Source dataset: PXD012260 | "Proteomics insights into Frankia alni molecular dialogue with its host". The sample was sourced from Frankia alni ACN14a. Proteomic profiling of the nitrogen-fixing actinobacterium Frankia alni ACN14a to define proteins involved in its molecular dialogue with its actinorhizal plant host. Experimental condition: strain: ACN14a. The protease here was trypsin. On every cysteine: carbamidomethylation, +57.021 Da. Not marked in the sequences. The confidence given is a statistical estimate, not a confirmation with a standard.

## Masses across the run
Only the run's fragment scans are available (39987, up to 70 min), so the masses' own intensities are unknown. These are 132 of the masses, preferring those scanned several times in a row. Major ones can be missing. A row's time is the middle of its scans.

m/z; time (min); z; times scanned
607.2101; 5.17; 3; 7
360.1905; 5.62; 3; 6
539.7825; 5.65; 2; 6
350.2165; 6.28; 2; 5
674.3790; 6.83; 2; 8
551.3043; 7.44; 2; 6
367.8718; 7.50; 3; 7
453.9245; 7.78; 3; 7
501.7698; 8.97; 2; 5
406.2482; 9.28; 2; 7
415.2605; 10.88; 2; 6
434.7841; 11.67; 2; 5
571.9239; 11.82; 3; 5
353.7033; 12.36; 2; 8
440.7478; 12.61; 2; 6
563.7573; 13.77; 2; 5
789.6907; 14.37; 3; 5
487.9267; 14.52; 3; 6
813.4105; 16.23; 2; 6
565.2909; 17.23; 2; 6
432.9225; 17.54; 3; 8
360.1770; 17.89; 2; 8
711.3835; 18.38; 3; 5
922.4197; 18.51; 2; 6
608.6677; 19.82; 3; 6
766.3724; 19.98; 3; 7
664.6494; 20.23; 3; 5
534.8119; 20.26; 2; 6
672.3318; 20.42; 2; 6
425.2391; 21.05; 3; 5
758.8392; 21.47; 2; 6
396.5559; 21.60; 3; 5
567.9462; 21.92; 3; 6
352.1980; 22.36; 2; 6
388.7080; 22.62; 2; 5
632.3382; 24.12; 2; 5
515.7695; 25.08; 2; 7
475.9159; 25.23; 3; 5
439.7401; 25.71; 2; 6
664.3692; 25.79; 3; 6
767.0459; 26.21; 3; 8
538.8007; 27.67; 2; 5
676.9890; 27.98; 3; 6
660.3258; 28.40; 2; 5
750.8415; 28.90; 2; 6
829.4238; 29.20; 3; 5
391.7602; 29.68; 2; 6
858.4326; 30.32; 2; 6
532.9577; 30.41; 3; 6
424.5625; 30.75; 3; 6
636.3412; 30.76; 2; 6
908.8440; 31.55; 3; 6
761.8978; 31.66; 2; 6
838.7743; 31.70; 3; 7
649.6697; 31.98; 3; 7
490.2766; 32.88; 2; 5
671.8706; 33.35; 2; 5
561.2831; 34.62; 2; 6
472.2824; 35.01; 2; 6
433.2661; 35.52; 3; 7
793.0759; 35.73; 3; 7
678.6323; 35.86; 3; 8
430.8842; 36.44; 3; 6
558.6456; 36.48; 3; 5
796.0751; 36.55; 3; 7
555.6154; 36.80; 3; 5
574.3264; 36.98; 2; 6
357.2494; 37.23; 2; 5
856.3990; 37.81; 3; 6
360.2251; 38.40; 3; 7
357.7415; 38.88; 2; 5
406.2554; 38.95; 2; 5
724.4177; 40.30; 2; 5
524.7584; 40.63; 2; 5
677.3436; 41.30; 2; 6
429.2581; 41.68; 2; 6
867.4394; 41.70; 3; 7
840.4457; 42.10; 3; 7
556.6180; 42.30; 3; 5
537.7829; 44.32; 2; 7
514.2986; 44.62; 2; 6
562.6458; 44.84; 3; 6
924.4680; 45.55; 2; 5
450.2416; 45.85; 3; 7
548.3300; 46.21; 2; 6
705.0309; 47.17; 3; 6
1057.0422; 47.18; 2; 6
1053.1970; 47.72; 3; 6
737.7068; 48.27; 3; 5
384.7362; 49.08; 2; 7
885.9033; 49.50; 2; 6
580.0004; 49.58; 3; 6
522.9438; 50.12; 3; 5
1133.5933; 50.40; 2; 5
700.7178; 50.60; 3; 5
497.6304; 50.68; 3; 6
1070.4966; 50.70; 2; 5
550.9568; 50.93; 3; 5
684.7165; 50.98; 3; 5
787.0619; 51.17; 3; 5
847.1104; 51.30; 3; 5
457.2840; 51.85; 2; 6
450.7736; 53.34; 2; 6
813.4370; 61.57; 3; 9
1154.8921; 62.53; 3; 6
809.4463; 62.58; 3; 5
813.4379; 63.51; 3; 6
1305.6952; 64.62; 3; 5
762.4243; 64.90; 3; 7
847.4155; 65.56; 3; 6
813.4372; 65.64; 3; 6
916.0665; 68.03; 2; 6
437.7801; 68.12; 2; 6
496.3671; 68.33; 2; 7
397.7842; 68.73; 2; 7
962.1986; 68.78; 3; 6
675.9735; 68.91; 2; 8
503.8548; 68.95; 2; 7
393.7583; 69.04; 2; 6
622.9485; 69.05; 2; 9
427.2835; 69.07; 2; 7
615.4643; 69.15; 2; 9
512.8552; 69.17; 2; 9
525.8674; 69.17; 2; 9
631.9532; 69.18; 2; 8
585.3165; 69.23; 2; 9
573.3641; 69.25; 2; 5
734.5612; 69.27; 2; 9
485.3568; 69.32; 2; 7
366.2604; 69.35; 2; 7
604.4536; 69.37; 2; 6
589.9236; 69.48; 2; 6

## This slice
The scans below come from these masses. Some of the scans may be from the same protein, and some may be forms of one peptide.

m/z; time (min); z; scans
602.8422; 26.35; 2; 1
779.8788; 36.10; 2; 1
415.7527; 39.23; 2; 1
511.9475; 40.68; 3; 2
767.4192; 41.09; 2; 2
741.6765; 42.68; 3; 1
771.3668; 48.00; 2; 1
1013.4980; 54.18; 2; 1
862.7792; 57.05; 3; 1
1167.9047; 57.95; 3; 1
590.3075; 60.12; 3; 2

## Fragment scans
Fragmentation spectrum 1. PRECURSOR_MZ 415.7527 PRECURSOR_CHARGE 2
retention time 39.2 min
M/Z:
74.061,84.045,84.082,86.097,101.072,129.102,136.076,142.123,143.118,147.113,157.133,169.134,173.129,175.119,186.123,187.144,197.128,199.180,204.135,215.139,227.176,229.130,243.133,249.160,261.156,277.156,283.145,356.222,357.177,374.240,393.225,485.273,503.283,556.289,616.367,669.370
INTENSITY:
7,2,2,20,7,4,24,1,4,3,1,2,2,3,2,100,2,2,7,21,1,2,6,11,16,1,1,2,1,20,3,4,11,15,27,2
Best candidate: TLLELGGK
Chance of being right: 0.99
Other candidates: none close
Source protein: Aldehyde dehydrogenase (FRAAL0315, Q0RTV7)
Annotation: 74.061 is a1; 84.045 is imm E-H2O; 84.082 is imm K-NH3; 86.097 is imm L/I; 129.102 is y1-H2O; 147.113 is y1; 186.123 is y2-H2O; 187.144 is a2; 197.128 is b2-H2O; 199.180 is internal LL-CO; 204.135 is y2; 215.139 is b2; 227.176 is internal LL; 243.133 is internal LE; 261.156 is y3; 356.222 is y7-H2O^2; 357.177 is internal ELGG; 374.240 is y4; 485.273 is y5-H2O; 503.283 is y5; 616.367 is y6

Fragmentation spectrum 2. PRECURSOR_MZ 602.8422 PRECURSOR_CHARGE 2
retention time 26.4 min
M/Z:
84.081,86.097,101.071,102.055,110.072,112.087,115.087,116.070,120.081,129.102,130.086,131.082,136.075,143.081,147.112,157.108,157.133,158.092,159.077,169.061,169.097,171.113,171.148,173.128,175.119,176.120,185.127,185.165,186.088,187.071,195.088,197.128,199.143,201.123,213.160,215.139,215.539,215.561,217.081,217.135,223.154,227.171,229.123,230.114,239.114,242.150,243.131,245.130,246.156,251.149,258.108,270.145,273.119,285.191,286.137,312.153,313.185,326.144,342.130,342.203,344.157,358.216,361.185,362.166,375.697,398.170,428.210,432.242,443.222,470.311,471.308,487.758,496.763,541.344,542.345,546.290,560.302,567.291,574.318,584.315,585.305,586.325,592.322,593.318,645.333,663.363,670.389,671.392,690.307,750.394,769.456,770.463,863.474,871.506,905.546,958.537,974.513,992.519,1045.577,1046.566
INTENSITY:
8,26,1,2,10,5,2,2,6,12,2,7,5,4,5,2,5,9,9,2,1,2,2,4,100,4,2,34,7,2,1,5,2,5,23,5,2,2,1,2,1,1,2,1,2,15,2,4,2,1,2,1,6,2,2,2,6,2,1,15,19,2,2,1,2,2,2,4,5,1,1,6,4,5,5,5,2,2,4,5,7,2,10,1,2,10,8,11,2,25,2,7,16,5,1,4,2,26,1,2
Best candidate: IVELSAGTMKR
Chance of being right: 0.99
Other candidates: none close
Source protein: Aldehyde dehydrogenase (FRAAL0315, Q0RTV7)
Annotation: 84.081 is imm K-NH3; 86.097 is imm L/I; 102.055 is imm E; 112.087 is imm R-NH3; 157.108 is y1-H2O; 158.092 is y1-NH3; 173.128 is internal LS-CO; 175.119 is y1; 176.120 is y1 isotope; 185.165 is a2; 201.123 is internal LS; 213.160 is b2; 230.114 is internal AGT; 342.203 is b3; 375.697 is y7^2; 432.242 is y8^2; 487.758 is y9-H2O^2; 496.763 is y9^2; 546.290 is y10^2; 574.318 is y5-H2O; 592.322 is y5; 663.363 is y6; 750.394 is y7; 863.474 is y8; 974.513 is y9-H2O; 992.519 is y9
Likely also present: SASSTVEAPVVR, 2+, precursor 601.82. Ions: 159.077 is b2; 470.311 is y4; 541.344 is y5; 670.389 is y6; 769.456 is y7

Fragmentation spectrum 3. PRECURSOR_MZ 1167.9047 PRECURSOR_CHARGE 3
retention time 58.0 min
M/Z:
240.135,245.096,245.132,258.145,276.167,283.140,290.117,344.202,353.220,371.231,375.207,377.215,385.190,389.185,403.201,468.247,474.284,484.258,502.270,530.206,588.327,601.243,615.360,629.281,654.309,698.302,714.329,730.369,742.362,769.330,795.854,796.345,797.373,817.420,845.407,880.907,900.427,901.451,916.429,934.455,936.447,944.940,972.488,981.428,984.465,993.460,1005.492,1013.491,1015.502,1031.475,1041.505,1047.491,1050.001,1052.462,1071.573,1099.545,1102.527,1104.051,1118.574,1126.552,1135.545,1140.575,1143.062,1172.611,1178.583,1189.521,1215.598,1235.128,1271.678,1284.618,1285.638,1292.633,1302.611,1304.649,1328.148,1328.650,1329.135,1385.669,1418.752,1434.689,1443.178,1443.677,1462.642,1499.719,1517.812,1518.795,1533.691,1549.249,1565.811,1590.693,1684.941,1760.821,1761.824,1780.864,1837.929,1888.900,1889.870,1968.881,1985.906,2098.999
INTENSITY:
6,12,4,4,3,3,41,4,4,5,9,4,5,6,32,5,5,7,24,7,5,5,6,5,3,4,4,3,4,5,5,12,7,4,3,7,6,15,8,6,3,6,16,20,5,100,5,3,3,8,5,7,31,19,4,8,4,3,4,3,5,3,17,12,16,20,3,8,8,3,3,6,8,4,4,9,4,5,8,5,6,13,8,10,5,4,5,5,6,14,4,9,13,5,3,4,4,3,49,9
Best candidate: SAMIVLDDADLASVLPGAGLGACLHAGQGCAMTTR at M+2
Chance of being right: 0.99
Other candidates: none close
Source protein: Aldehyde dehydrogenase (FRAAL0315, Q0RTV7)
Annotation: 240.135 is internal ASV-H2O; 245.132 is internal MI; 258.145 is internal ASV; 276.167 is y2; 283.140 is internal PGAG; 290.117 is b3; 344.202 is internal MIV; 371.231 is internal LASV; 375.207 is a4; 377.215 is y3; 385.190 is b4-H2O; 403.201 is b4; 484.258 is b5-H2O; 502.270 is b5; 615.360 is b6; 795.854 is y15^2; 796.345 is y7; 817.420 is a8; 845.407 is b8; 880.907 is y17^2; 944.940 is y19^2; 981.428 is y9; 984.465 is y20-H2O^2; 993.460 is y20^2; 1031.475 is b10; 1041.505 is y21-NH3^2; 1050.001 is y21^2; 1052.462 is y10; 1099.545 is y22^2; 1126.552 is b11-H2O; 1143.062 is y23^2; 1178.583 is y24^2; 1189.521 is y11; 1215.598 is b12; 1235.128 is y25^2; 1284.618 is b13-H2O; 1292.633 is y26^2; 1302.611 is b13; 1328.148 is y27^2; 1328.650 is y27^2 isotope; 1385.669 is y28^2; 1443.178 is y29^2; 1443.677 is y29^2 isotope; 1462.642 is y13; 1499.719 is y30^2; 1533.691 is y14; 1549.249 is y31^2; 1590.693 is y15; 1760.821 is y17; 1761.824 is y17 isotope; 1968.881 is y20-NH3; 1985.906 is y20; 2098.999 is y21

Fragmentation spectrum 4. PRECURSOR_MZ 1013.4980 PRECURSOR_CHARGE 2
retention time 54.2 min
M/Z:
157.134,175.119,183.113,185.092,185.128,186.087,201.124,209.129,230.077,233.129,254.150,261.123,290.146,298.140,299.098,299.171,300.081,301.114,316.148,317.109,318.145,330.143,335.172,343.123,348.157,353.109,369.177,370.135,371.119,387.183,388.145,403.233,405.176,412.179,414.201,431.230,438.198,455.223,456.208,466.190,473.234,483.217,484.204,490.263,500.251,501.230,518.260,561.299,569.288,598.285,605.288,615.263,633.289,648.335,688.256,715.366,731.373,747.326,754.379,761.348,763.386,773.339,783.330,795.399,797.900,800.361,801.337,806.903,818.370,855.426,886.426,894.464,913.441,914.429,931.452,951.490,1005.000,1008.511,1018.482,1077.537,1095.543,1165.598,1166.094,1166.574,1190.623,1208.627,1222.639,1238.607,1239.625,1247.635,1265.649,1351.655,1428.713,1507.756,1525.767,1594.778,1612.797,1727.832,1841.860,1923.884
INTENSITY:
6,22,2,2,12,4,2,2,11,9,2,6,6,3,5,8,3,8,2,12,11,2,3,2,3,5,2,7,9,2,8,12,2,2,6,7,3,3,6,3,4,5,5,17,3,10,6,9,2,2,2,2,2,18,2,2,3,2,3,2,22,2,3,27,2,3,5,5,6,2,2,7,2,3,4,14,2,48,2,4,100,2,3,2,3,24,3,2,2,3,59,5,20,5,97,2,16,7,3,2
Best candidate: IANDSPYGLSGGVFSASLDR
Chance of being right: 0.99
Other candidates: none close
Source protein: Aldehyde dehydrogenase (FRAAL0315, Q0RTV7)
Annotation: 157.134 is a2; 175.119 is y1; 183.113 is internal LS-H2O; 185.092 is internal SP; 185.128 is b2; 186.087 is internal AN; 201.124 is internal LS; 230.077 is internal ND; 233.129 is internal PY-CO; 261.123 is internal PY; 290.146 is y2; 298.140 is internal SLD-H2O; 299.098 is internal NDS-H2O; 299.171 is b3; 301.114 is internal AND; 316.148 is internal SLD; 317.109 is internal NDS; 318.145 is internal PYG; 330.143 is internal SPY-H2O; 348.157 is internal SPY; 388.145 is internal ANDS; 403.233 is y3; 405.176 is internal SPYG; 414.201 is b4; 431.230 is internal PYGL; 473.234 is y4-NH3; 483.217 is b5-H2O; 484.204 is b5-NH3; 490.263 is y4; 501.230 is b5; 518.260 is internal PYGLS; 561.299 is y5; 598.285 is b6; 648.335 is y6; 754.379 is y15-H2O^2; 761.348 is b7; 763.386 is y15^2; 795.399 is y7; 797.900 is y16-H2O^2; 800.361 is b8-H2O; 801.337 is b8-NH3; 806.903 is y16^2; 818.370 is b8; 894.464 is y8; 913.441 is b9-H2O; 914.429 is b9-NH3; 931.452 is b9; 951.490 is y9; 1008.511 is y10; 1018.482 is b10; 1077.537 is y11-H2O; 1095.543 is y11; 1190.623 is y12-H2O; 1208.627 is y12; 1247.635 is y13-H2O; 1265.649 is y13; 1428.713 is y14; 1507.756 is y15-H2O; 1525.767 is y15; 1594.778 is y16-H2O; 1612.797 is y16; 1727.832 is y17; 1841.860 is y18

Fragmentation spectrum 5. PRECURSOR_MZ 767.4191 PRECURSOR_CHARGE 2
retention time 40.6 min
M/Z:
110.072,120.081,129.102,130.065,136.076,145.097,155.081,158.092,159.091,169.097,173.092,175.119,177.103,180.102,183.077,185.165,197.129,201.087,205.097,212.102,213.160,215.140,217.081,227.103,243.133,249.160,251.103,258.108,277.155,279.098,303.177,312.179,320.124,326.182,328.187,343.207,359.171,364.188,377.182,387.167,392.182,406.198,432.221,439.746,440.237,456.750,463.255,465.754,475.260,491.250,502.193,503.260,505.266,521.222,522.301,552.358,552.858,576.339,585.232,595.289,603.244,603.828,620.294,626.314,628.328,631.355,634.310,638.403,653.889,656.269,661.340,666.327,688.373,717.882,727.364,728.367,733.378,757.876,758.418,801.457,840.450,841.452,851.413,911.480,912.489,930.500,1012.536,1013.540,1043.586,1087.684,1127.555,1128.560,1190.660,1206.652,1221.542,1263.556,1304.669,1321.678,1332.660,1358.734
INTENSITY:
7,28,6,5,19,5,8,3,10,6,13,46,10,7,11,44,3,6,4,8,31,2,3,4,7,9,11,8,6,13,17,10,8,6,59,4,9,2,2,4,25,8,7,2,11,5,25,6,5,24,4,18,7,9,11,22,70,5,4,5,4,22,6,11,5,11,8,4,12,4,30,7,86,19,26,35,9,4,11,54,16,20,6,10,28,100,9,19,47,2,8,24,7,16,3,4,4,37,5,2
Best candidate: VLDYIEIGKAEGAR
Chance of being right: 0.99
Other candidates: none close
Source protein: Aldehyde dehydrogenase (FRAAL0315, Q0RTV7)
Annotation: 136.076 is imm Y; 158.092 is y1-NH3; 173.092 is internal AE-CO; 175.119 is y1; 183.077 is internal AE-H2O; 185.165 is a2; 201.087 is internal AE; 213.160 is b2; 215.140 is internal IE-CO; 243.133 is internal IE; 249.160 is internal YI-CO; 251.103 is internal DY-CO; 258.108 is internal AEG; 277.155 is internal YI; 279.098 is internal DY; 303.177 is y3; 328.187 is b3; 392.182 is internal LDY; 406.198 is internal YIE; 432.221 is y4; 456.750 is y9-H2O^2; 463.255 is a4; 465.754 is y9^2; 491.250 is b4; 503.260 is y5; 505.266 is internal LDYI; 521.222 is internal DYIE; 522.301 is y10^2; 603.828 is y11^2; 631.355 is y6; 661.340 is y12^2; 688.373 is y7; 717.882 is y13^2; 733.378 is b6; 758.418 is precursor-H2O^2; 801.457 is y8; 912.489 is y9-H2O; 930.500 is y9; 1043.586 is y10; 1206.652 is y11; 1321.678 is y12

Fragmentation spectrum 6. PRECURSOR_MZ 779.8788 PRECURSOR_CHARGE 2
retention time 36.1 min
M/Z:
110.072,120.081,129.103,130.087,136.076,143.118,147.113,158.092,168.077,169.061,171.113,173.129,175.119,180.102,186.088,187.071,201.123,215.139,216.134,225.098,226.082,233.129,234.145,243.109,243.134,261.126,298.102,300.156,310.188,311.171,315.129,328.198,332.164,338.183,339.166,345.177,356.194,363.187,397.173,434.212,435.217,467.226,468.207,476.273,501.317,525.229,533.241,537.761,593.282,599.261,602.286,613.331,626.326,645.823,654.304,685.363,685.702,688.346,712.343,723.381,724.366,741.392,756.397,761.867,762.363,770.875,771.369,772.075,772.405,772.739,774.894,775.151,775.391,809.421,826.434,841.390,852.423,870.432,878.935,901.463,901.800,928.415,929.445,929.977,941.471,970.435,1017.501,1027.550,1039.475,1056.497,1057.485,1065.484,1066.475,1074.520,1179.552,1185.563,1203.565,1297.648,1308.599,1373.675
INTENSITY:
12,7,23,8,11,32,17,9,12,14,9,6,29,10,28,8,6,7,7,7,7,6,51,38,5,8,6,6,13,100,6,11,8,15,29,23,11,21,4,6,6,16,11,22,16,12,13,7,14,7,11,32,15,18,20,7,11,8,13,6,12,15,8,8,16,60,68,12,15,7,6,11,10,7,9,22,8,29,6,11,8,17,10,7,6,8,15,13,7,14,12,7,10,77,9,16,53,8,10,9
Best candidate: QGGIEGFEQHLESK
Chance of being right: 0.99
Other candidates: none close
Source protein: Aldehyde dehydrogenase (FRAAL0315, Q0RTV7)
Annotation: 110.072 is imm H; 120.081 is imm F; 129.103 is y1-H2O; 130.087 is y1-NH3; 143.118 is internal GI-CO; 147.113 is y1; 158.092 is a2; 168.077 is b2-H2O; 169.061 is b2-NH3; 171.113 is internal GI; 186.088 is b2; 187.071 is internal EG; 215.139 is internal IE-CO; 216.134 is y2-H2O; 225.098 is b3-H2O; 226.082 is b3-NH3; 234.145 is y2; 243.109 is b3; 243.134 is internal IE; 300.156 is internal GIE; 328.198 is a4; 338.183 is b4-H2O; 339.166 is b4-NH3; 345.177 is y3-H2O; 356.194 is b4; 363.187 is y3; 467.226 is b5-H2O; 468.207 is b5-NH3; 476.273 is y4; 525.229 is b6-NH3; 533.241 is b10-H2O^2; 537.761 is y9^2; 593.282 is y10-H2O^2; 602.286 is y10^2; 613.331 is y5; 654.304 is b12-H2O^2; 723.381 is y6-H2O; 724.366 is y6-NH3; 741.392 is y6; 770.875 is precursor-H2O^2; 771.369 is precursor-NH3^2; 852.423 is y7-H2O; 870.432 is y7; 928.415 is b9-H2O; 1017.501 is y8; 1065.484 is b10-H2O; 1074.520 is y9; 1179.552 is b11-NH3; 1185.563 is y10-H2O; 1203.565 is y10; 1373.675 is y12

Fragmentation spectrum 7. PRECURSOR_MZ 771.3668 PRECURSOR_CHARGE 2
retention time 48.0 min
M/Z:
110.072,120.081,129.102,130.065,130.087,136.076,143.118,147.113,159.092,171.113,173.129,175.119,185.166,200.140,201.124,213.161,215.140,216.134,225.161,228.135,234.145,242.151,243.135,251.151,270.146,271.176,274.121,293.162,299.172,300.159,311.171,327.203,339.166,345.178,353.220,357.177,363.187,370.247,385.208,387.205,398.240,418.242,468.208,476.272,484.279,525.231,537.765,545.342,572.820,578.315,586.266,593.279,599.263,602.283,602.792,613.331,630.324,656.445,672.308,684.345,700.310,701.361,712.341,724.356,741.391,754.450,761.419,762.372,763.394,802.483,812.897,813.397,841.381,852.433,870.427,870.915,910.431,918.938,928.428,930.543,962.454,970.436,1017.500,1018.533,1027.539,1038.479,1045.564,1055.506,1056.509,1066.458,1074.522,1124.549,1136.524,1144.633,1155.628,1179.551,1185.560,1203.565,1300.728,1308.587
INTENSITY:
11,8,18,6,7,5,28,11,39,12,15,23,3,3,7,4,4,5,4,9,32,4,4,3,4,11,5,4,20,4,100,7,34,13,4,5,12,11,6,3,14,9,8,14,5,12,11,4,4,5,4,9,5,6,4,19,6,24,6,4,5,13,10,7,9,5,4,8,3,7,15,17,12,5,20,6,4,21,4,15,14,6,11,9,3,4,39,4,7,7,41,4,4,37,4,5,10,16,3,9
Compared with scan 6, the neutral mass is about 17.02 Da lighter. The peaks in common include that scan's y5, y6, y7, y8, y9, y9^2, y10 and y10^2. Moved by the same mass: scan 6's b4 to 339.166.
Best candidate: (pyro)-QGGIEGFEQHLESK
Chance of being right: 0.99
Other candidates: none close
Source protein: Aldehyde dehydrogenase (FRAAL0315, Q0RTV7)
Annotation: 110.072 is imm H; 120.081 is imm F; 129.102 is y1-H2O; 130.087 is y1-NH3; 147.113 is y1; 216.134 is y2-H2O; 228.135 is internal GGI; 234.145 is y2; 311.171 is a4; 339.166 is b4; 345.178 is y3-H2O; 357.177 is internal GGIE; 363.187 is y3; 468.208 is b5; 476.272 is y4; 525.231 is b6; 537.765 is y9^2; 593.279 is y10-H2O^2; 602.283 is y10^2; 613.331 is y5; 724.356 is y6-NH3; 741.391 is y6; 870.427 is y7; 1017.500 is y8; 1056.509 is y9-H2O; 1066.458 is b10; 1074.522 is y9; 1179.551 is b11; 1185.560 is y10-H2O; 1203.565 is y10; 1308.587 is b12

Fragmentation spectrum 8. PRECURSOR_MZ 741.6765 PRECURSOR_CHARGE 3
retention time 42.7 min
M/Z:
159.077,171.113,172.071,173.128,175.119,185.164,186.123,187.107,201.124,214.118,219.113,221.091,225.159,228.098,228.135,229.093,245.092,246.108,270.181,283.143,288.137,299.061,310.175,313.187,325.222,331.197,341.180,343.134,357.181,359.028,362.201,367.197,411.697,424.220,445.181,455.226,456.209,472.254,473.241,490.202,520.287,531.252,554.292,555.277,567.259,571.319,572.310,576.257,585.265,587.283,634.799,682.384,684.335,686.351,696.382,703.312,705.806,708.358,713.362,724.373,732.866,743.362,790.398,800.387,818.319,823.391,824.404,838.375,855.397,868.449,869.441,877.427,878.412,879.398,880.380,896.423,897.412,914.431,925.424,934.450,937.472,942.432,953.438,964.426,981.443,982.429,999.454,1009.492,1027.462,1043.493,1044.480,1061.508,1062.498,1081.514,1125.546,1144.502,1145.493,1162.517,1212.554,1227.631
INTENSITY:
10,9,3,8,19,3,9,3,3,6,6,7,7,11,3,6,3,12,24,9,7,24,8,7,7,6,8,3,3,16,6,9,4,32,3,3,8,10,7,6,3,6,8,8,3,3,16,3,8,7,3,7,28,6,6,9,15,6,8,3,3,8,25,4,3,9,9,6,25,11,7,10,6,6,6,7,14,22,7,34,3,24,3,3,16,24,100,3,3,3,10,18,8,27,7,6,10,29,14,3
Best candidate: TGSINVNGGNFYGSNGPYGGYK
Chance of being right: 0.99
Other candidates: none close
Source protein: Aldehyde dehydrogenase (FRAAL0315, Q0RTV7)
Annotation: 159.077 is b2; 172.071 is internal NG; 173.128 is internal SI-CO; 186.123 is internal NV-CO; 201.124 is internal SI; 214.118 is internal NV; 221.091 is internal YG; 228.098 is b3-H2O; 228.135 is internal IN; 229.093 is internal NGG; 246.108 is b3; 310.175 is y2; 341.180 is b4-H2O; 343.134 is internal NGGN; 367.197 is y3; 424.220 is y4; 455.226 is b5-H2O; 456.209 is b5-NH3; 473.241 is b5; 554.292 is b6-H2O; 555.277 is b6-NH3; 572.310 is b6; 587.283 is y5; 684.335 is y6; 686.351 is b7; 703.312 is y13-H2O^2; 743.362 is b8; 800.387 is b9; 838.375 is y8-NH3; 855.397 is y8; 896.423 is b10-H2O; 897.412 is b10-NH3; 914.431 is b10; 942.432 is y9; 981.443 is y10-H2O; 982.429 is y10-NH3; 999.454 is y10; 1043.493 is b11-H2O; 1044.480 is b11-NH3; 1061.508 is b11; 1144.502 is y11-H2O; 1145.493 is y11-NH3; 1162.517 is y11
Likely also present: IGVMFGSPETTTGGK, 2+, precursor 741.37. Ions: 171.113 is b2; 270.181 is b3; 362.201 is y4; 790.398 is y8; 877.427 is y9; 934.450 is y10; 1081.514 is y11; 1212.554 is y12

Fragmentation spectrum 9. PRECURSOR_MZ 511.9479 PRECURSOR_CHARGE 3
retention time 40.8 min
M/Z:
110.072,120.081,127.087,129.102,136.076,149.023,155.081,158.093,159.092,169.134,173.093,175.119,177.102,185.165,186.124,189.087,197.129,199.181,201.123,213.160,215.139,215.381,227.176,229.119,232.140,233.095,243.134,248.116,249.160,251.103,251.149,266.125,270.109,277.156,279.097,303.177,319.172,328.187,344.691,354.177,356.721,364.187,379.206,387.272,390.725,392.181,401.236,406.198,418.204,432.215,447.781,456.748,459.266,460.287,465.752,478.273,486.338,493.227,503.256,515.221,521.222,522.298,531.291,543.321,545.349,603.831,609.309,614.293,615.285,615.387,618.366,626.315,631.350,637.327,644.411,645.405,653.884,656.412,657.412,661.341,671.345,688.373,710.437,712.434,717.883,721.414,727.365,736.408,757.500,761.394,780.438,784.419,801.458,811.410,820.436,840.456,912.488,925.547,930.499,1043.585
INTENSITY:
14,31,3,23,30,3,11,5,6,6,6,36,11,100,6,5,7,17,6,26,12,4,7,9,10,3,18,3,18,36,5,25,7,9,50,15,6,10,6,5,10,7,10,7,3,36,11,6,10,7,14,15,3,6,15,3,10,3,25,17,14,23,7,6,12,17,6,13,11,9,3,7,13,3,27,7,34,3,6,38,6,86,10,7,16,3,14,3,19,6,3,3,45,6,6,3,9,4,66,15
The same neutral mass as scan 5, in a different charge state and at about the same time. Shared peaks include that scan's y8, y9, y9^2, y10, y10^2, y11^2, y12^2 and y13^2.
Best candidate: VLDYIEIGKAEGAR
Chance of being right: 0.99
Other candidates: none close
Source protein: Aldehyde dehydrogenase (FRAAL0315, Q0RTV7)
Annotation: 136.076 is imm Y; 158.093 is y1-NH3; 175.119 is y1; 185.165 is a2; 186.124 is internal GK; 201.123 is internal LD-CO; 213.160 is b2; 215.139 is internal IE-CO; 229.119 is internal LD; 243.134 is internal IE; 249.160 is internal YI-CO; 251.103 is internal DY-CO; 277.156 is internal YI; 279.097 is internal DY; 303.177 is y3; 328.187 is b3; 344.691 is y7^2; 392.181 is internal LDY; 401.236 is y8^2; 406.198 is internal YIE; 456.748 is y9-H2O^2; 465.752 is y9^2; 503.256 is y5; 521.222 is internal DYIE; 522.298 is y10^2; 603.831 is y11^2; 631.350 is y6; 661.341 is y12^2; 671.345 is y7-NH3; 688.373 is y7; 717.883 is y13^2; 801.458 is y8; 912.488 is y9-H2O; 930.499 is y9; 1043.585 is y10

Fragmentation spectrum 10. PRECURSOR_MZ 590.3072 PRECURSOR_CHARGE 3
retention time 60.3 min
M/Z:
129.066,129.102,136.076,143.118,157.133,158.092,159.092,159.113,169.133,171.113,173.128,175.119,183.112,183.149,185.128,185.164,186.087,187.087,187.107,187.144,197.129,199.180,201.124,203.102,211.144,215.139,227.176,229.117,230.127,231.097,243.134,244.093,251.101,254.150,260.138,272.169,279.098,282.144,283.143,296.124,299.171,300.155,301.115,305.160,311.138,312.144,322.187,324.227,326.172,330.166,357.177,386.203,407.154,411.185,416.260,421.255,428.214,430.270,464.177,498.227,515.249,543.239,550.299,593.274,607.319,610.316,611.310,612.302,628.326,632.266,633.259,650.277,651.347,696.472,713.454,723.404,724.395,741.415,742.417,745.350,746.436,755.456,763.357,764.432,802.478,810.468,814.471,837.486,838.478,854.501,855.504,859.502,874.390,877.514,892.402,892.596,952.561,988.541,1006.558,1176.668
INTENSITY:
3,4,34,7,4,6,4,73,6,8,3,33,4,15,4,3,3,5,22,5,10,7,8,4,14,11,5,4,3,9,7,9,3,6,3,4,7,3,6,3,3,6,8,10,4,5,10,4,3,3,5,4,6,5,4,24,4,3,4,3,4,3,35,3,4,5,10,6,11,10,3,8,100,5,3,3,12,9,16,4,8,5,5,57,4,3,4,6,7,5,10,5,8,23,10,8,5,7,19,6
Best candidate: SVYDQGLEILTEVFR
Chance of being right: 0.99
Other candidates: none close
Source protein: Aldehyde dehydrogenase (FRAAL0315, Q0RTV7)
Annotation: 136.076 is imm Y; 143.118 is internal GL-CO; 158.092 is y1-NH3; 159.113 is a2; 171.113 is internal GL; 175.119 is y1; 186.087 is internal QG; 187.107 is b2; 187.144 is internal LT-CO; 197.129 is internal LT-H2O; 199.180 is internal IL-CO; 201.124 is internal EV-CO; 203.102 is internal TE-CO; 215.139 is internal LT; 227.176 is internal IL; 229.117 is internal EV; 231.097 is internal TE; 243.134 is internal LE; 244.093 is internal DQ; 251.101 is internal YD-CO; 279.098 is internal YD; 282.144 is internal GLE-H2O; 299.171 is internal QGL; 300.155 is internal GLE; 301.115 is internal DQG; 305.160 is y2-NH3; 322.187 is y2; 326.172 is y5^2; 330.166 is internal TEV; 407.154 is internal YDQ; 421.255 is y3; 428.214 is internal QGLE; 464.177 is internal YDQG; 550.299 is y4; 632.266 is b6-H2O; 650.277 is b6; 651.347 is y5; 745.350 is b7-H2O; 763.357 is b7; 764.432 is y6; 859.502 is y7-H2O; 874.390 is b8-H2O; 877.514 is y7; 892.402 is b8; 988.541 is y8-H2O; 1006.558 is y8; 1176.668 is y10

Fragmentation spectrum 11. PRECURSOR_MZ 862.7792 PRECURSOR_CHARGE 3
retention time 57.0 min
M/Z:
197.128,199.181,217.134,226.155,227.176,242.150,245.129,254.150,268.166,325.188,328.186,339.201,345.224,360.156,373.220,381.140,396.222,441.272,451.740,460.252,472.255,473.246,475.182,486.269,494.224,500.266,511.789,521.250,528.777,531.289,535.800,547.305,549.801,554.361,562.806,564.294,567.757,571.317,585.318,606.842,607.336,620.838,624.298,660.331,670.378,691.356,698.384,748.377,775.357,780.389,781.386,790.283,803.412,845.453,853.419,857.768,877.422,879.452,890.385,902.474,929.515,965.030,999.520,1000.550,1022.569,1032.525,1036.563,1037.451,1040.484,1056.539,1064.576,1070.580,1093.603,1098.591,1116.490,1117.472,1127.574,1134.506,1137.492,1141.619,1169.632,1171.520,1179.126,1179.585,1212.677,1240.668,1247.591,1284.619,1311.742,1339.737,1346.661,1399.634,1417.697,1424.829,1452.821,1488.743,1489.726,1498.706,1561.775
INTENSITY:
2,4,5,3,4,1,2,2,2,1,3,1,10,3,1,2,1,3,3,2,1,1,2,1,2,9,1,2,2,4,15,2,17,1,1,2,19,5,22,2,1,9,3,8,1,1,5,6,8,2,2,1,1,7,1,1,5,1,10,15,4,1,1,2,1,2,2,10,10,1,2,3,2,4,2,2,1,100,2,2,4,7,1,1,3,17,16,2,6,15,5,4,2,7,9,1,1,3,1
Best candidate: VAREEIFGPVAAVIPFDDEADAVR
Chance of being right: 0.99
Other candidates: none close
Source protein: Aldehyde dehydrogenase (FRAAL0315, Q0RTV7)
Annotation: 197.128 is internal PV; 217.134 is internal PF-CO; 242.150 is internal VAA; 245.129 is internal PF; 254.150 is internal GPV; 268.166 is internal PVA; 325.188 is internal GPVA; 339.201 is internal PVAA; 345.224 is y3; 360.156 is internal PFD; 451.740 is b8^2; 460.252 is y4; 475.182 is internal PFDD; 500.266 is b9^2; 531.289 is y5; 549.801 is b10^2; 567.757 is y10^2; 585.318 is b11^2; 620.838 is b12^2; 624.298 is y11^2; 660.331 is y6; 670.378 is b13^2; 698.384 is b6; 775.357 is y7; 845.453 is b7; 890.385 is y8; 902.474 is b8; 999.520 is b9; 1037.451 is y9; 1098.591 is b10; 1116.490 is y10-H2O; 1117.472 is y10-NH3; 1134.506 is y10; 1169.632 is b11; 1212.677 is a12; 1240.668 is b12; 1247.591 is y11; 1311.742 is a13; 1339.737 is b13; 1346.661 is y12; 1417.697 is y13; 1424.829 is a14; 1452.821 is b14; 1488.743 is y14
Likely also present: LIVDLMYEGGISQMR, 2+, precursor 862.94. Ions: 227.176 is b2; 441.272 is b4; 521.250 is y4; 691.356 is y6; 748.377 is y7; 877.422 is y8; 1040.484 is y9; 1171.520 is y10; 1399.634 is y12; 1498.706 is y13

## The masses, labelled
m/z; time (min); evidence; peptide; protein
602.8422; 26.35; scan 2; IVELSAGTMKR; Aldehyde dehydrogenase (Q0RTV7)
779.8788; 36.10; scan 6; QGGIEGFEQHLESK; Aldehyde dehydrogenase (Q0RTV7)
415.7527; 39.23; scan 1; TLLELGGK; Aldehyde dehydrogenase (Q0RTV7)
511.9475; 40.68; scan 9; VLDYIEIGKAEGAR; Aldehyde dehydrogenase (Q0RTV7)
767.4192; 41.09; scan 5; VLDYIEIGKAEGAR; Aldehyde dehydrogenase (Q0RTV7)
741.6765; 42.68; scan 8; TGSINVNGGNFYGSNGPYGGYK; Aldehyde dehydrogenase (Q0RTV7)
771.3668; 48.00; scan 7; (pyro)-QGGIEGFEQHLESK; Aldehyde dehydrogenase (Q0RTV7)
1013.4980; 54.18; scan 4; IANDSPYGLSGGVFSASLDR; Aldehyde dehydrogenase (Q0RTV7)
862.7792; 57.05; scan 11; VAREEIFGPVAAVIPFDDEADAVR; Aldehyde dehydrogenase (Q0RTV7)
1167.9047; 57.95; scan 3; SAMIVLDDADLASVLPGAGLGACLHAGQGCAMTTR at M+2; Aldehyde dehydrogenase (Q0RTV7)
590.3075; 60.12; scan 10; SVYDQGLEILTEVFR; Aldehyde dehydrogenase (Q0RTV7)

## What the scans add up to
- Scans 1, 2, 3, 4, 5, 6, 7, 8, 9, 10 and 11: 9 peptides of Aldehyde dehydrogenase (FRAAL0315, Q0RTV7). These scans cover residues 251-304, 310-324, 350-363, 394-437, 447-468 and 475-488 of its 494 residues.